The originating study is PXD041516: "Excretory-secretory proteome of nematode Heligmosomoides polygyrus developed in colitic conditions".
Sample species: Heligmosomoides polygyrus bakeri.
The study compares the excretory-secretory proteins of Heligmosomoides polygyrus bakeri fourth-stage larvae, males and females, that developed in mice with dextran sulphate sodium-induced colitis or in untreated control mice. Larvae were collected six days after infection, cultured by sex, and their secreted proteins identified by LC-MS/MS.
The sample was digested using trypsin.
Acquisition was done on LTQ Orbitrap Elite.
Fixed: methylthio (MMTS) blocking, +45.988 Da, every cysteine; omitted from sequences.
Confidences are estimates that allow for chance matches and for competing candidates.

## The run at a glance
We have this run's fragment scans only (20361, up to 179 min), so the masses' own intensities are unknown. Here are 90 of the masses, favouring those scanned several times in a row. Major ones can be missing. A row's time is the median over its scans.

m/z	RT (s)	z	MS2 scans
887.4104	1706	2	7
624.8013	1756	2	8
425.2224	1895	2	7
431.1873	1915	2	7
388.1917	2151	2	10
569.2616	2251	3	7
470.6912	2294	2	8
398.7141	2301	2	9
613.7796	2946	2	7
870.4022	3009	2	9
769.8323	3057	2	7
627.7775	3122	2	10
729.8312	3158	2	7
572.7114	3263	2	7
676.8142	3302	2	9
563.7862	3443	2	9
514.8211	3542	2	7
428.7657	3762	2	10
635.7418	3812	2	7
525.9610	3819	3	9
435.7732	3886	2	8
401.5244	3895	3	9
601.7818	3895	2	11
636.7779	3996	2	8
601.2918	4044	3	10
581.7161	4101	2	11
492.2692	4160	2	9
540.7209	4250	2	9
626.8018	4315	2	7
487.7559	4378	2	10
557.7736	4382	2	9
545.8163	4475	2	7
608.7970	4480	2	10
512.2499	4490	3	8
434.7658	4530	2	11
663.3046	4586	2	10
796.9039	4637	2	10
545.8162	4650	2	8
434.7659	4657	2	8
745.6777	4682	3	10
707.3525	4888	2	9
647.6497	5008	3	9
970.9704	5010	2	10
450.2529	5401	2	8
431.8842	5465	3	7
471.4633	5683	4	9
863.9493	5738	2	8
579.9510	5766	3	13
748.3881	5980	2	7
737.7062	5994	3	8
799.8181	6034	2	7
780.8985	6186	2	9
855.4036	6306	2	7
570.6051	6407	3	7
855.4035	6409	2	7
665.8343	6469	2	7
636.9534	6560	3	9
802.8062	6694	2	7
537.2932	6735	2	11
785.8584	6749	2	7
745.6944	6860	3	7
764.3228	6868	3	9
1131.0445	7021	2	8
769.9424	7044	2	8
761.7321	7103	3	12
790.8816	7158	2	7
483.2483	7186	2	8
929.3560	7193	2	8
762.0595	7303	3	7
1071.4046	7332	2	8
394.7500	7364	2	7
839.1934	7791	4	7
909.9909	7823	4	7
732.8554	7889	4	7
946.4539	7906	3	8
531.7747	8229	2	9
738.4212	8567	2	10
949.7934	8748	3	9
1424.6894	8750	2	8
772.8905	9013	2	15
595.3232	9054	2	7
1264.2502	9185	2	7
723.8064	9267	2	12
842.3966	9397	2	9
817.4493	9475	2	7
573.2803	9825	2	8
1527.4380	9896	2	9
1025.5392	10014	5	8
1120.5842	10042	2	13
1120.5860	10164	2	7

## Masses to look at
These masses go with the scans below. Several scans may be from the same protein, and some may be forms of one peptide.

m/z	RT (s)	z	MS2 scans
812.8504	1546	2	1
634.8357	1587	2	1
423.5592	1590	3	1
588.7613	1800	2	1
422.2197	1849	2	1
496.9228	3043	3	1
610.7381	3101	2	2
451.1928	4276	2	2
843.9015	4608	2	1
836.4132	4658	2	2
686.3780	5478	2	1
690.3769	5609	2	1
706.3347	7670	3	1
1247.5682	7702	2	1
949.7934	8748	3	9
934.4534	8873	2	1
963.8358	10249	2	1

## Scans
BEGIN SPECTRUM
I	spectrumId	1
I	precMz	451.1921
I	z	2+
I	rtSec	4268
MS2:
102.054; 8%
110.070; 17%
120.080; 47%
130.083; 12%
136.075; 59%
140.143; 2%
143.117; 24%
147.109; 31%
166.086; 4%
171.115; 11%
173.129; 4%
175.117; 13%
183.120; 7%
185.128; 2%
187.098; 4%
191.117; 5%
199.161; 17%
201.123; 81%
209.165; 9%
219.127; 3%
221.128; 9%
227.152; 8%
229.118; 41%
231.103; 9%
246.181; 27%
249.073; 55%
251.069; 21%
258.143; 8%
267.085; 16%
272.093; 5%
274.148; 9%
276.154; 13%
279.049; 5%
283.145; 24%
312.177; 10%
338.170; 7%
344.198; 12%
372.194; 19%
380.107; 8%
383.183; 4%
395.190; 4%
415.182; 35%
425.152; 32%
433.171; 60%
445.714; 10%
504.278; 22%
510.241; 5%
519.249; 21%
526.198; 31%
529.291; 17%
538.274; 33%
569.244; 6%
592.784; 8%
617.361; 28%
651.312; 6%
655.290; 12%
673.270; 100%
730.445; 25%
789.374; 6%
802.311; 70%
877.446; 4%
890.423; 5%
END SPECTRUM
Proposed sequence: VEFTCEK
Match probability: 90%
Source protein: Sushi domain-containing protein (HPBE_LOCUS26608, A0A183GV89)
Ion assignments: 276.154 y2; 425.152 y3; 526.198 y4; 673.270 y5; 802.311 y6; 229.118 b2; 258.143 y2-H2O; 201.123 a2; 102.054 E immonium; 120.080 F immonium

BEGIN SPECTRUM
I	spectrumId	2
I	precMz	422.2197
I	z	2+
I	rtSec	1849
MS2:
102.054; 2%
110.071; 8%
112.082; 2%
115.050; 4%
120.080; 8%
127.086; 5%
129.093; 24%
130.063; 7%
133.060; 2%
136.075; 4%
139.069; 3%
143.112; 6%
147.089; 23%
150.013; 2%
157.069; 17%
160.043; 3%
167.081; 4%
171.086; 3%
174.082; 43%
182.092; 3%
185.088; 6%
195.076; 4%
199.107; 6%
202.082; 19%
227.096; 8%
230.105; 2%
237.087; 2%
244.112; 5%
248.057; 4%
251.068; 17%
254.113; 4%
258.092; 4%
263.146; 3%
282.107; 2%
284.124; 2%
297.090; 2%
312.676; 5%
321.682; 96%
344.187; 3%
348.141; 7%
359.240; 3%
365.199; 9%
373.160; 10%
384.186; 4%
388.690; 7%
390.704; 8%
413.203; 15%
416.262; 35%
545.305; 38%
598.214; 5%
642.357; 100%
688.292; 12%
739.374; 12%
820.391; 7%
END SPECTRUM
Proposed sequence: NSPEGIAR
Match probability: 90%
Source protein: Uncharacterized protein (HPBE_LOCUS13054, A0A3P8AD34)
Ion assignments: 359.240 y3; 416.262 y4; 545.305 y5; 642.357 y6; 321.682 y6(2+); 365.199 y7(2+); 202.082 b2; 312.676 y6-H2O(2+); 282.107 b3-NH3; 284.124 internal PEG; 102.054 E immonium

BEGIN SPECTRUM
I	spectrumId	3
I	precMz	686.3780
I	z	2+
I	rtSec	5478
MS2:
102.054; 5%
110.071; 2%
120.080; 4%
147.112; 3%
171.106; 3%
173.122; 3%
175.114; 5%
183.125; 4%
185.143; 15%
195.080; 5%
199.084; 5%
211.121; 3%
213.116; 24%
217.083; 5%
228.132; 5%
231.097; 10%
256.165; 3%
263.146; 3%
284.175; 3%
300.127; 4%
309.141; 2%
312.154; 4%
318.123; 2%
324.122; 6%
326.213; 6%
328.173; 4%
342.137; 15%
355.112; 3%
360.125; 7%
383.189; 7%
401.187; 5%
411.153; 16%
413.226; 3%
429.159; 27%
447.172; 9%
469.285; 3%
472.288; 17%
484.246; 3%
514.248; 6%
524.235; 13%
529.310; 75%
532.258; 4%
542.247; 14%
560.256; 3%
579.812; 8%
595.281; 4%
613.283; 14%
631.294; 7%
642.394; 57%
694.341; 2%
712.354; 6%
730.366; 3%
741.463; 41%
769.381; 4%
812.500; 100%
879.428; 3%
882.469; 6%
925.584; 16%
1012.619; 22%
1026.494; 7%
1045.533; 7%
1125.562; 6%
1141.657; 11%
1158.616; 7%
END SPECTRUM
Proposed sequence: ETESIAVLGPSIR
Match probability: 99%
Source protein: Apple domain-containing protein (HPBE_LOCUS12984, A0A3P8DE39)
Ion assignments: 472.288 y4; 529.310 y5; 642.394 y6; 741.463 y7; 812.500 y8; 925.584 y9; 1012.619 y10; 1141.657 y11; 231.097 b2; 447.172 b4; 560.256 b5; 631.294 b6; 730.366 b7; 429.159 b4-H2O; 542.247 b5-H2O; 613.283 b6-H2O; 712.354 b7-H2O; 102.054 a1; 532.258 a5; 217.083 internal ES

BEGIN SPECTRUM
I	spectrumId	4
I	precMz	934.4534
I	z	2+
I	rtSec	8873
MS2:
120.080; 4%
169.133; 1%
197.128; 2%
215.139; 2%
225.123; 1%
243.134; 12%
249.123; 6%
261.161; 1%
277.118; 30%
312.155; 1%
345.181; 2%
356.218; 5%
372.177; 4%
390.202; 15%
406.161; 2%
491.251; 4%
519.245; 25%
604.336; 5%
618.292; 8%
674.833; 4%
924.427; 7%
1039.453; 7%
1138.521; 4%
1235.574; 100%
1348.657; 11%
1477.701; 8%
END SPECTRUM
Proposed sequence: FEIELPVDSVELCATR at M+1
Match probability: 90%
Source protein: Apple domain-containing protein (HPBE_LOCUS4672, A0A183FE94)
Ion assignments: 924.427 y8; 1039.453 y9; 1138.521 y10; 1235.574 y11; 618.292 y11(2+); 1348.657 y12; 674.833 y12(2+); 1477.701 y13; 277.118 b2; 390.202 b3; 519.245 b4; 249.123 a2; 491.251 a4; 169.133 internal PV-CO; 197.128 internal PV; 215.139 internal EI-CO; 225.123 internal EI-H2O; 243.134 internal EI; 312.155 internal PVD; 356.218 internal IEL; 372.177 internal EIE; 120.080 F immonium

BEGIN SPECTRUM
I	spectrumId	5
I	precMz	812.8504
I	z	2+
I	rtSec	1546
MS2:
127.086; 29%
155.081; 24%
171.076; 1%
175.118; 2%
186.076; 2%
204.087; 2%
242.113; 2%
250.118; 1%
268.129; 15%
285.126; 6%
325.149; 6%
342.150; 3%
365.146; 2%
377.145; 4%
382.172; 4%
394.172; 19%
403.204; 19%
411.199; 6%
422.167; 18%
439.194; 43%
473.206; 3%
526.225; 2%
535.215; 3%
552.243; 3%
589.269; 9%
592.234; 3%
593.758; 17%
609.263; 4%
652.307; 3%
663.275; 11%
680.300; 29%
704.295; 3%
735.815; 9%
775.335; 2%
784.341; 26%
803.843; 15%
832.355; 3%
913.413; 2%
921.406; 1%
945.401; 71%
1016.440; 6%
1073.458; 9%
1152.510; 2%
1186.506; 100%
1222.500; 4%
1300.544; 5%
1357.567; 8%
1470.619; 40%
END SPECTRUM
Proposed sequence: GPP[+15.9949]GNP[+15.9949]GAP[+15.9949]GADADGGNR
Match probability: 75%
Source protein: a variant or close relative of Col_cuticle_N domain-containing protein (HPBE_LOCUS20419, A0A183GDS4), if the peptide is right
Ion assignments: 175.118 y1; 403.204 y4; 589.269 y6; 704.295 y7; 775.335 y8; 832.355 y9; 945.401 y10; 473.206 y10(2+); 1016.440 y11; 1073.458 y12; 1186.506 y13; 593.758 y13(2+); 1300.544 y14; 1357.567 y15; 1470.619 y16; 735.815 y16(2+); 784.341 y17(2+); 155.081 b2; 268.129 b3; 325.149 b4; 439.194 b5; 552.243 b6; 609.263 b7; 680.300 b8; 921.406 b11; 1222.500 b14; 250.118 b3-H2O; 422.167 b5-NH3; 535.215 b6-NH3; 592.234 b7-NH3; 663.275 b8-NH3; 127.086 a2; 411.199 a5; 652.307 a8; 803.843 parent-H2O(2+); 171.076 internal P[+15.9949]G; 242.113 internal P[+15.9949]GA; 382.172 internal PP[+15.9949]GN; 526.225 internal P[+15.9949]GNP[+15.9949]GA

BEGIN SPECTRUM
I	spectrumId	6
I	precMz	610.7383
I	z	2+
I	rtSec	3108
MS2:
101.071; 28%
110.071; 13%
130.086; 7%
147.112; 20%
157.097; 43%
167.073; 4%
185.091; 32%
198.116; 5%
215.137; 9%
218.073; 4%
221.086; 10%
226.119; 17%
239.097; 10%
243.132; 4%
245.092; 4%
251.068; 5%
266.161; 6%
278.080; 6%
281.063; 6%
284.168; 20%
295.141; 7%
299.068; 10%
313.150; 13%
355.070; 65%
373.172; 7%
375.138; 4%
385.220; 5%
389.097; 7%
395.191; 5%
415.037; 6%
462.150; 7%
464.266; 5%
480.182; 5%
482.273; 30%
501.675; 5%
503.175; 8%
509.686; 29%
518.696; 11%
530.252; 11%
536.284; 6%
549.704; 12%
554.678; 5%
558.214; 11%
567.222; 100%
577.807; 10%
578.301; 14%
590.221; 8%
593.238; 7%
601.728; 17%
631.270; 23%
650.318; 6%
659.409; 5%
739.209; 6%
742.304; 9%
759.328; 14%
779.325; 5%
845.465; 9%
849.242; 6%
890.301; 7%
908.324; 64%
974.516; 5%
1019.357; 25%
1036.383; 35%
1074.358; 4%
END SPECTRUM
Proposed sequence: SPQCQCPTHK
Match probability: 99%
Source protein: TIL domain-containing protein (HPBE_LOCUS9920, A0A183FQC2)
Ion assignments: 147.112 y1; 284.168 y2; 385.220 y3; 482.273 y4; 631.270 y5; 759.328 y6; 908.324 y7; 1036.383 y8; 518.696 y8(2+); 567.222 y9(2+); 185.091 b2; 313.150 b3; 462.150 b4; 739.209 b6; 1074.358 b9; 130.086 y1-NH3; 266.161 y2-H2O; 464.266 y4-H2O; 742.304 y6-NH3; 1019.357 y8-NH3; 509.686 y8-H2O(2+); 558.214 y9-H2O(2+); 295.141 b3-H2O; 157.097 a2; 601.728 parent-H2O(2+); 226.119 internal PQ; 503.175 internal PQCQ; 101.071 Q immonium; 110.071 H immonium

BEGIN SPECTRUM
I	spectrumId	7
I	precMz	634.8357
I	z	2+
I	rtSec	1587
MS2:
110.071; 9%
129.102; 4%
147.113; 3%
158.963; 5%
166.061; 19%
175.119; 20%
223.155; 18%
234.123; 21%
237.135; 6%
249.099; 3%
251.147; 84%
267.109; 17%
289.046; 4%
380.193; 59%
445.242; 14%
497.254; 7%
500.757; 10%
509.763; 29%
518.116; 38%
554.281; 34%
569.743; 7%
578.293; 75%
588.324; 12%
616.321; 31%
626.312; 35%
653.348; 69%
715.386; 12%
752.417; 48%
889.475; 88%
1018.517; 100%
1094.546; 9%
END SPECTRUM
Proposed sequence: LHEHVVGNAHR
Match probability: 99%
Source protein: AP_endonuc_2 domain-containing protein (HPBE_LOCUS26394, A0A183GUM5)
Ion assignments: 175.119 y1; 497.254 y4; 554.281 y5; 653.348 y6; 752.417 y7; 889.475 y8; 445.242 y8(2+); 1018.517 y9; 509.763 y9(2+); 578.293 y10(2+); 251.147 b2; 380.193 b3; 616.321 b5; 715.386 b6; 1094.546 b10; 500.757 y9-H2O(2+); 223.155 a2; 588.324 a5; 237.135 internal HV; 249.099 internal HE-H2O; 267.109 internal HE; 110.071 H immonium

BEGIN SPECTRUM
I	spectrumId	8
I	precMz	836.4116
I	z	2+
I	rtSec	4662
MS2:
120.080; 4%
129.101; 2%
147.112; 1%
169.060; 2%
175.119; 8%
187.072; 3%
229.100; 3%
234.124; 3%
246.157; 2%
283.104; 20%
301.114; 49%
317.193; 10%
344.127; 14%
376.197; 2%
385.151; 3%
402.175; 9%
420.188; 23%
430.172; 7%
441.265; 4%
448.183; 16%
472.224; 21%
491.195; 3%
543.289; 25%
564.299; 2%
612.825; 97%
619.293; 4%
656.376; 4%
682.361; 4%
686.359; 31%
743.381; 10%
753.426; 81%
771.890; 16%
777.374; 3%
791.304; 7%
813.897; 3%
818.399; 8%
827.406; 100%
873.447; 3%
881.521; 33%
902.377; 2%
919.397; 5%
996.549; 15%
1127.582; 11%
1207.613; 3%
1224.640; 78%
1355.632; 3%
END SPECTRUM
Proposed sequence: unknown

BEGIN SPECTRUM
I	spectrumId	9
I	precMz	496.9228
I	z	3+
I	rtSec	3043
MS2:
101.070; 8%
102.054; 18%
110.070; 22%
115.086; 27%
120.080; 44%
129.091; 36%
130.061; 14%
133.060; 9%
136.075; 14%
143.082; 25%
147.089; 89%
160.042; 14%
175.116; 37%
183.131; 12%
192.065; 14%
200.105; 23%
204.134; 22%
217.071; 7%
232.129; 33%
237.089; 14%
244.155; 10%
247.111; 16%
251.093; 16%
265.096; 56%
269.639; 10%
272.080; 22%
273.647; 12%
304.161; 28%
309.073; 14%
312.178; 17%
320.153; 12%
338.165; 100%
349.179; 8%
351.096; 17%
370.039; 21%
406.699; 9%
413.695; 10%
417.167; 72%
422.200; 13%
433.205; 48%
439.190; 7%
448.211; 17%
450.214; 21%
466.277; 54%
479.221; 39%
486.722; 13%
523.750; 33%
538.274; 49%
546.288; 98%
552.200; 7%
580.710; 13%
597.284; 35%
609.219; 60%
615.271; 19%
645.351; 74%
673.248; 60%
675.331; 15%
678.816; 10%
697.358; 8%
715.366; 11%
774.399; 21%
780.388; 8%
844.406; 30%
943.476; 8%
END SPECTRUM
Proposed sequence: IKEDQTEVLEER
Match probability: 99%
Source protein: Heat shock protein 90 (HPBE_LOCUS7885, A0A183FL08)
Ion assignments: 175.116 y1; 304.161 y2; 433.205 y3; 546.288 y4; 273.647 y4(2+); 645.351 y5; 774.399 y6; 715.366 b6; 844.406 b7; 943.476 b8; 597.284 b5-NH3; 697.358 b6-H2O; 349.179 b6-H2O(2+); 413.695 b7-H2O(2+); 101.070 Q immonium; 102.054 E immonium

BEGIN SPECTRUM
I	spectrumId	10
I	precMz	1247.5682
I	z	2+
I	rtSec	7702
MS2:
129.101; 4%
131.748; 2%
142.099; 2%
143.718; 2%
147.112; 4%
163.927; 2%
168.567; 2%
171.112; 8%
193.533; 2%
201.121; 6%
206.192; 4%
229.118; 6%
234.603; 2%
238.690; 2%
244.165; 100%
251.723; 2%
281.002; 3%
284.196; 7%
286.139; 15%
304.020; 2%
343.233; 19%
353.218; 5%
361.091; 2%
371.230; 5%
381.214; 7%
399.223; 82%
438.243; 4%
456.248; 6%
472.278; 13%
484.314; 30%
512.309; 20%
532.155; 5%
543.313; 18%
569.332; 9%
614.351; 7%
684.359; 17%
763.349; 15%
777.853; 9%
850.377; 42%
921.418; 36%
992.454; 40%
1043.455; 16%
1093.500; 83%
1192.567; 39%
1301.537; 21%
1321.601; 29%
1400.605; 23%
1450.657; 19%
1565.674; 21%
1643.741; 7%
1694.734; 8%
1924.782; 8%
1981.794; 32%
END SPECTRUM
Proposed sequence: LGLDIGDDEDEEVTAASCAAEVPK at M+1
Match probability: 90%
Source protein: Heat shock protein 90 (HPBE_LOCUS7885, A0A183FL08)
Ion assignments: 147.112 y1; 244.165 y2; 343.233 y3; 472.278 y4; 543.313 y5; 614.351 y6; 763.349 y7; 850.377 y8; 921.418 y9; 992.454 y10; 1093.500 y11; 1192.567 y12; 1321.601 y13; 1450.657 y14; 1565.674 y15; 1694.734 y16; 1924.782 y18; 1981.794 y19; 171.112 b2; 284.196 b3; 399.223 b4; 512.309 b5; 569.332 b6; 684.359 b7; 1043.455 b10; 1301.537 b12; 1400.605 b13; 1643.741 b16; 129.101 y1-H2O; 381.214 b4-H2O; 371.230 a4; 484.314 a5; 229.118 internal LD; 286.139 internal GLD

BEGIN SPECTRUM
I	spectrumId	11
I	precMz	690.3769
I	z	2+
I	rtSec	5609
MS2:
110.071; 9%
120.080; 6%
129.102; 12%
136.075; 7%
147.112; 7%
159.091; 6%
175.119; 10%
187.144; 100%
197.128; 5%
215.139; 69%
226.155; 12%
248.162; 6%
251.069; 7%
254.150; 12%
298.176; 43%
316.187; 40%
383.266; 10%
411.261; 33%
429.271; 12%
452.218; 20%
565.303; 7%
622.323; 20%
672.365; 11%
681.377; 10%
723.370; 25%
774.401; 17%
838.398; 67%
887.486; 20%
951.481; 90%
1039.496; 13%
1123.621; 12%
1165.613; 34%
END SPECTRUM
Proposed sequence: TLTIIDTGIGM[+15.9949]TK
Match probability: 99%
Source protein: Heat shock protein 90 (HPBE_LOCUS7885, A0A183FL08)
Ion assignments: 147.112 y1; 248.162 y2; 452.218 y4; 565.303 y5; 622.323 y6; 723.370 y7; 838.398 y8; 951.481 y9; 1165.613 y11; 215.139 b2; 316.187 b3; 429.271 b4; 129.102 y1-H2O; 774.401 y8-CH4SO; 887.486 y9-CH4SO; 197.128 b2-H2O; 298.176 b3-H2O; 411.261 b4-H2O; 187.144 a2; 681.377 parent-H2O(2+)

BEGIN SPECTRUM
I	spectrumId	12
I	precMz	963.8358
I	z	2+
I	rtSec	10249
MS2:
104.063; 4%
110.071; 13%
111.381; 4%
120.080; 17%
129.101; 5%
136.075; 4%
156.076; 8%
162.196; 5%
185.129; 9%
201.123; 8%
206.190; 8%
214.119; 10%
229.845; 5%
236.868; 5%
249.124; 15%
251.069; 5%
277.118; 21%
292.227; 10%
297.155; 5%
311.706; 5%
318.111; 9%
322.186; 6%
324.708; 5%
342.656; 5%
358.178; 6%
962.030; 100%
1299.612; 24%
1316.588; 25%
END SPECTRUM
Proposed sequence: not identified

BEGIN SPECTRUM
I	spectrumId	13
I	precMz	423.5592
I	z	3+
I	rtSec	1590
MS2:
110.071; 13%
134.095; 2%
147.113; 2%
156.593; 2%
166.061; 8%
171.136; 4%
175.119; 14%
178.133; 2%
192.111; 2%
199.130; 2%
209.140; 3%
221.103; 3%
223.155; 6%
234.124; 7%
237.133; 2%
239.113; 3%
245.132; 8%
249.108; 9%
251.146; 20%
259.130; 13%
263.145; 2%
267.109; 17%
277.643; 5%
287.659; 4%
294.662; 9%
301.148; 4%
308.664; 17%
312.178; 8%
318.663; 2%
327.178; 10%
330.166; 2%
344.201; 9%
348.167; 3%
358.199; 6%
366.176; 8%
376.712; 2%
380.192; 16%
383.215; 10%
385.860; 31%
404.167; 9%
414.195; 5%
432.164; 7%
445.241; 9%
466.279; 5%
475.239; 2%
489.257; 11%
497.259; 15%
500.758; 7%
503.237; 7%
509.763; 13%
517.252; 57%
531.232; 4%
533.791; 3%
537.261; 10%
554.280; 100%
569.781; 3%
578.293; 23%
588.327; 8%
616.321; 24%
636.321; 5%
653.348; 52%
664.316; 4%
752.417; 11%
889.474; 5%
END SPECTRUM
The same neutral mass as scan 7, at another charge and at about the same time. Shared peaks include scan 7's y4, y5, y6, y7, y8, y8(2+), y9(2+) and y10(2+).
Proposed sequence: LHEHVVGNAHR
Match probability: 99%
Source protein: AP_endonuc_2 domain-containing protein (HPBE_LOCUS26394, A0A183GUM5)
Ion assignments: 175.119 y1; 312.178 y2; 156.593 y2(2+); 383.215 y3; 192.111 y3(2+); 497.259 y4; 554.280 y5; 277.643 y5(2+); 653.348 y6; 327.178 y6(2+); 752.417 y7; 376.712 y7(2+); 889.474 y8; 445.241 y8(2+); 509.763 y9(2+); 578.293 y10(2+); 380.192 b3; 517.252 b4; 259.130 b4(2+); 616.321 b5; 308.664 b5(2+); 358.199 b6(2+); 636.321 y6-NH3; 318.663 y6-NH3(2+); 500.758 y9-H2O(2+); 569.781 y10-NH3(2+); 223.155 a2; 489.257 a4; 588.327 a5; 209.140 internal HV-CO; 237.133 internal HV; 239.113 internal HE-CO; 267.109 internal HE; 348.167 internal EHV-H2O; 366.176 internal EHV; 404.167 internal HEH; 503.237 internal HEHV; 110.071 H immonium

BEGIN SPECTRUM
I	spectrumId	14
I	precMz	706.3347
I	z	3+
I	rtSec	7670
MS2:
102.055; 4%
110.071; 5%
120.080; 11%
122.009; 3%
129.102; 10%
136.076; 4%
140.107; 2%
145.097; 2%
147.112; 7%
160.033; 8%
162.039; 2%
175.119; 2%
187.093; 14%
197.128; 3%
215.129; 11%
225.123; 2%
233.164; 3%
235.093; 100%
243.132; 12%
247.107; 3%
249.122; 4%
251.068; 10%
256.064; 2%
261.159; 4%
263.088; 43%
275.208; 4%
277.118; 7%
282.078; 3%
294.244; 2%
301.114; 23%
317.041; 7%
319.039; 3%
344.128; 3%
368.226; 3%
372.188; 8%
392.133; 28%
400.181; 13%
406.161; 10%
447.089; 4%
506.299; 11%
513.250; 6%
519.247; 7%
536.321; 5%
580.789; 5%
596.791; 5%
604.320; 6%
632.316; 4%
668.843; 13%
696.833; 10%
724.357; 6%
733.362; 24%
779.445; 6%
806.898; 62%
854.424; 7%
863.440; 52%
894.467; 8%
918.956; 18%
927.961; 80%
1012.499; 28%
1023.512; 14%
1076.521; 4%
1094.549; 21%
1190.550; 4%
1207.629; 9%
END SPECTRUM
Proposed sequence: CLELFEEIAEDKDNFKK
Match probability: 99%
Source protein: Heat shock protein 90 (HPBE_LOCUS7885, A0A183FL08)
Ion assignments: 147.112 y1; 275.208 y2; 536.321 y4; 779.445 y6; 894.467 y7; 1023.512 y8; 1094.549 y9; 1207.629 y10; 604.320 y10(2+); 668.843 y11(2+); 733.362 y12(2+); 806.898 y13(2+); 863.440 y14(2+); 927.961 y15(2+); 263.088 b2; 392.133 b3; 129.102 y1-H2O; 724.357 y12-H2O(2+); 918.956 y15-H2O(2+); 122.009 a1; 235.093 a2; 225.123 internal LE-H2O; 233.164 internal LF-CO; 243.132 internal LE; 249.122 internal FE-CO; 261.159 internal LF; 277.118 internal FE; 406.161 internal FEE; 519.247 internal ELFE; 102.055 E immonium; 120.080 F immonium

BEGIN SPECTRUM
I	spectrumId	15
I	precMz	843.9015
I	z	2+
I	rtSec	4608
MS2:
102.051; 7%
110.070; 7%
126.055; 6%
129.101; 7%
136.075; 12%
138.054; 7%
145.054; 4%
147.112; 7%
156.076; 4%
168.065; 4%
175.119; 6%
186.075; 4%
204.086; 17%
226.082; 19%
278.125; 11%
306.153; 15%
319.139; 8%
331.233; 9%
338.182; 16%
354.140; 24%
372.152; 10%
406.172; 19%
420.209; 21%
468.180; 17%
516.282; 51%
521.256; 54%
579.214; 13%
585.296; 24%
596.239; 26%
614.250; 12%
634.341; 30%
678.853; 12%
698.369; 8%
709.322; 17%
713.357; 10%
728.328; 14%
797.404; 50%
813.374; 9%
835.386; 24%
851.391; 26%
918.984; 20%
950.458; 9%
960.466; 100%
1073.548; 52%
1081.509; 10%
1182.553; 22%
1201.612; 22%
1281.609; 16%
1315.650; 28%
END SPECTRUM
Proposed sequence: ENQNQIYYITGESK
Match probability: 99%
Source protein: Heat shock protein 90 (HPBE_LOCUS7885, A0A183FL08)
Ion assignments: 147.112 y1; 420.209 y4; 521.256 y5; 634.341 y6; 797.404 y7; 960.466 y8; 1073.548 y9; 1201.612 y10; 1315.650 y11; 372.152 b3; 614.250 b5; 129.101 y1-H2O; 713.357 y12-H2O(2+); 226.082 b2-H2O; 354.140 b3-H2O; 468.180 b4-H2O; 596.239 b5-H2O; 709.322 b6-H2O; 835.386 parent-NH3(2+); 136.075 Y immonium

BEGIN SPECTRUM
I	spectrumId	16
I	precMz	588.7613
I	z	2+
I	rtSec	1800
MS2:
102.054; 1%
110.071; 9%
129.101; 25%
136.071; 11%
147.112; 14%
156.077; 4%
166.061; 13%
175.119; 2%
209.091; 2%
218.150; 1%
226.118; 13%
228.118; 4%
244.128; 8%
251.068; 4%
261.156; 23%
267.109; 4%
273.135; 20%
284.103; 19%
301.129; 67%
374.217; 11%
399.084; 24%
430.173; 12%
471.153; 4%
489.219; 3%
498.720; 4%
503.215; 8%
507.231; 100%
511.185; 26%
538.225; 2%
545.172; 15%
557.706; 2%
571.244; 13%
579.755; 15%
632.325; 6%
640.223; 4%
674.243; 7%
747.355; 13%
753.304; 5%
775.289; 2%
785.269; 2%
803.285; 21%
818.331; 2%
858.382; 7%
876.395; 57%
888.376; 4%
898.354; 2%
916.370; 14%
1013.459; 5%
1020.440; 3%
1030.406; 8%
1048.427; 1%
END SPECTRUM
Proposed sequence: YHEDEELNK
Match probability: 99%
Source protein: Heat shock protein 90 (HPBE_LOCUS7885, A0A183FL08)
Ion assignments: 147.112 y1; 261.156 y2; 632.325 y5; 747.355 y6; 876.395 y7; 1013.459 y8; 507.231 y8(2+); 301.129 b2; 430.173 b3; 674.243 b5; 803.285 b6; 916.370 b7; 1030.406 b8; 129.101 y1-H2O; 244.128 y2-NH3; 858.382 y7-H2O; 498.720 y8-NH3(2+); 785.269 b6-H2O; 898.354 b7-H2O; 273.135 a2; 775.289 a6; 888.376 a7; 579.755 parent-H2O(2+); 267.109 internal HE; 102.054 E immonium; 110.071 H immonium

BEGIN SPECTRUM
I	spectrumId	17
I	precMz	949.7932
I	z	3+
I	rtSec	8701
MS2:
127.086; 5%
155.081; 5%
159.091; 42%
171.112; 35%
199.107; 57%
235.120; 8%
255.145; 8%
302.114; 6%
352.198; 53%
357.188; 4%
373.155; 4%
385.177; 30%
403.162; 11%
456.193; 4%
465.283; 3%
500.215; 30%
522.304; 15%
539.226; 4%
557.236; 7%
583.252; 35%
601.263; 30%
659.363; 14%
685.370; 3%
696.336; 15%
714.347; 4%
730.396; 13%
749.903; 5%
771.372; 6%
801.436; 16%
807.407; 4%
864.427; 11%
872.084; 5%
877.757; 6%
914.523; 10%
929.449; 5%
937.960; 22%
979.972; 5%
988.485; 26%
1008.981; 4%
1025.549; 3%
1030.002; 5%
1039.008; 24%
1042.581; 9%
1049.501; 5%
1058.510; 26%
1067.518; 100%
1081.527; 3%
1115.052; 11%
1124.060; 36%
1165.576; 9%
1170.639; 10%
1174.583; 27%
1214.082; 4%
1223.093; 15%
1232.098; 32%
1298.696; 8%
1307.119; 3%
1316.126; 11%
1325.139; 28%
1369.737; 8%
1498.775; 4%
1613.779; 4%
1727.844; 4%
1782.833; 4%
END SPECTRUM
Proposed sequence: no confident match

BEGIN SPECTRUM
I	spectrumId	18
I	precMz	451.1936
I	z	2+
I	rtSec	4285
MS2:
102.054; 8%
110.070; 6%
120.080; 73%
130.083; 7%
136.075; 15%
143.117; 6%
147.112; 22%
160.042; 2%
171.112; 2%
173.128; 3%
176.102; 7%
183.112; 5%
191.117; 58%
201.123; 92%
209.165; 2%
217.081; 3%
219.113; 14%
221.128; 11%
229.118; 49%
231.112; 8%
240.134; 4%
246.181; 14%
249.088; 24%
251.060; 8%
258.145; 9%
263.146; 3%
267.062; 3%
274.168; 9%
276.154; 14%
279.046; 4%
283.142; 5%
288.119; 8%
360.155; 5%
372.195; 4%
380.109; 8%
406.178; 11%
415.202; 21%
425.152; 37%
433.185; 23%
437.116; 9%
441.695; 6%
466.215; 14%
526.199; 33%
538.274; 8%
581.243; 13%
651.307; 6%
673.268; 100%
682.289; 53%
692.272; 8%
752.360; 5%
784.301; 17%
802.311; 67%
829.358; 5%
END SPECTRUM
The same precursor as scan 1 and at about the same time. Recurring here: that scan's b2, y2, y3, y4, y5 and y6.
Proposed sequence: VEFTCEK
Match probability: 98%
Source protein: Sushi domain-containing protein (HPBE_LOCUS26608, A0A183GV89)
Ion assignments: 147.112 y1; 276.154 y2; 425.152 y3; 526.199 y4; 673.268 y5; 802.311 y6; 229.118 b2; 258.145 y2-H2O; 784.301 y6-H2O; 201.123 a2; 279.046 internal CE; 102.054 E immonium; 120.080 F immonium

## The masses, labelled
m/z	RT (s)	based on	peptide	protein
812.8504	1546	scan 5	GPP[+15.9949]GNP[+15.9949]GAP[+15.9949]GADADGGNR (uncertain)	a variant or close relative of Col_cuticle_N domain-containing protein (A0A183GDS4), if the peptide is right
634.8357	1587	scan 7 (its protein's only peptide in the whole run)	LHEHVVGNAHR	AP_endonuc_2 domain-containing protein (A0A183GUM5) (rests on one peptide)
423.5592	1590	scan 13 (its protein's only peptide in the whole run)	LHEHVVGNAHR	AP_endonuc_2 domain-containing protein (A0A183GUM5) (rests on one peptide)
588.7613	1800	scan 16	YHEDEELNK	Heat shock protein 90 (A0A183FL08)
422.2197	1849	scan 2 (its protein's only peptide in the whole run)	NSPEGIAR	Uncharacterized protein (A0A3P8AD34) (rests on one peptide)
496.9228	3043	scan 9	IKEDQTEVLEER	Heat shock protein 90 (A0A183FL08)
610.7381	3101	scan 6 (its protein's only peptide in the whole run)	SPQCQCPTHK	TIL domain-containing protein (A0A183FQC2) (rests on one peptide)
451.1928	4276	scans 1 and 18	VEFTCEK	Sushi domain-containing protein (A0A183GV89)
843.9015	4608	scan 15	ENQNQIYYITGESK	Heat shock protein 90 (A0A183FL08)
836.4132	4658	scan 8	unknown	-
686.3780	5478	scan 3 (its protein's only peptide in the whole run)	ETESIAVLGPSIR	Apple domain-containing protein (A0A3P8DE39) (rests on one peptide)
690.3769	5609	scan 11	TLTIIDTGIGM[+15.9949]TK	Heat shock protein 90 (A0A183FL08)
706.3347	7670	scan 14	CLELFEEIAEDKDNFKK	Heat shock protein 90 (A0A183FL08)
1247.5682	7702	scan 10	LGLDIGDDEDEEVTAASCAAEVPK at M+1	Heat shock protein 90 (A0A183FL08)
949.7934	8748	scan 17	unknown	-
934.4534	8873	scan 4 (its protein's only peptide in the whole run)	FEIELPVDSVELCATR at M+1	Apple domain-containing protein (A0A183FE94) (rests on one peptide)
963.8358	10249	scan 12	unknown	-

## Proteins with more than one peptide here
- Scans 9, 10, 11, 14, 15 and 16: 6 peptides of Heat shock protein 90 (HPBE_LOCUS7885, A0A183FL08). These scans cover residues 81-93, 183-194, 263-271, 399-415, 465-478 and 673-696 of its 711 residues.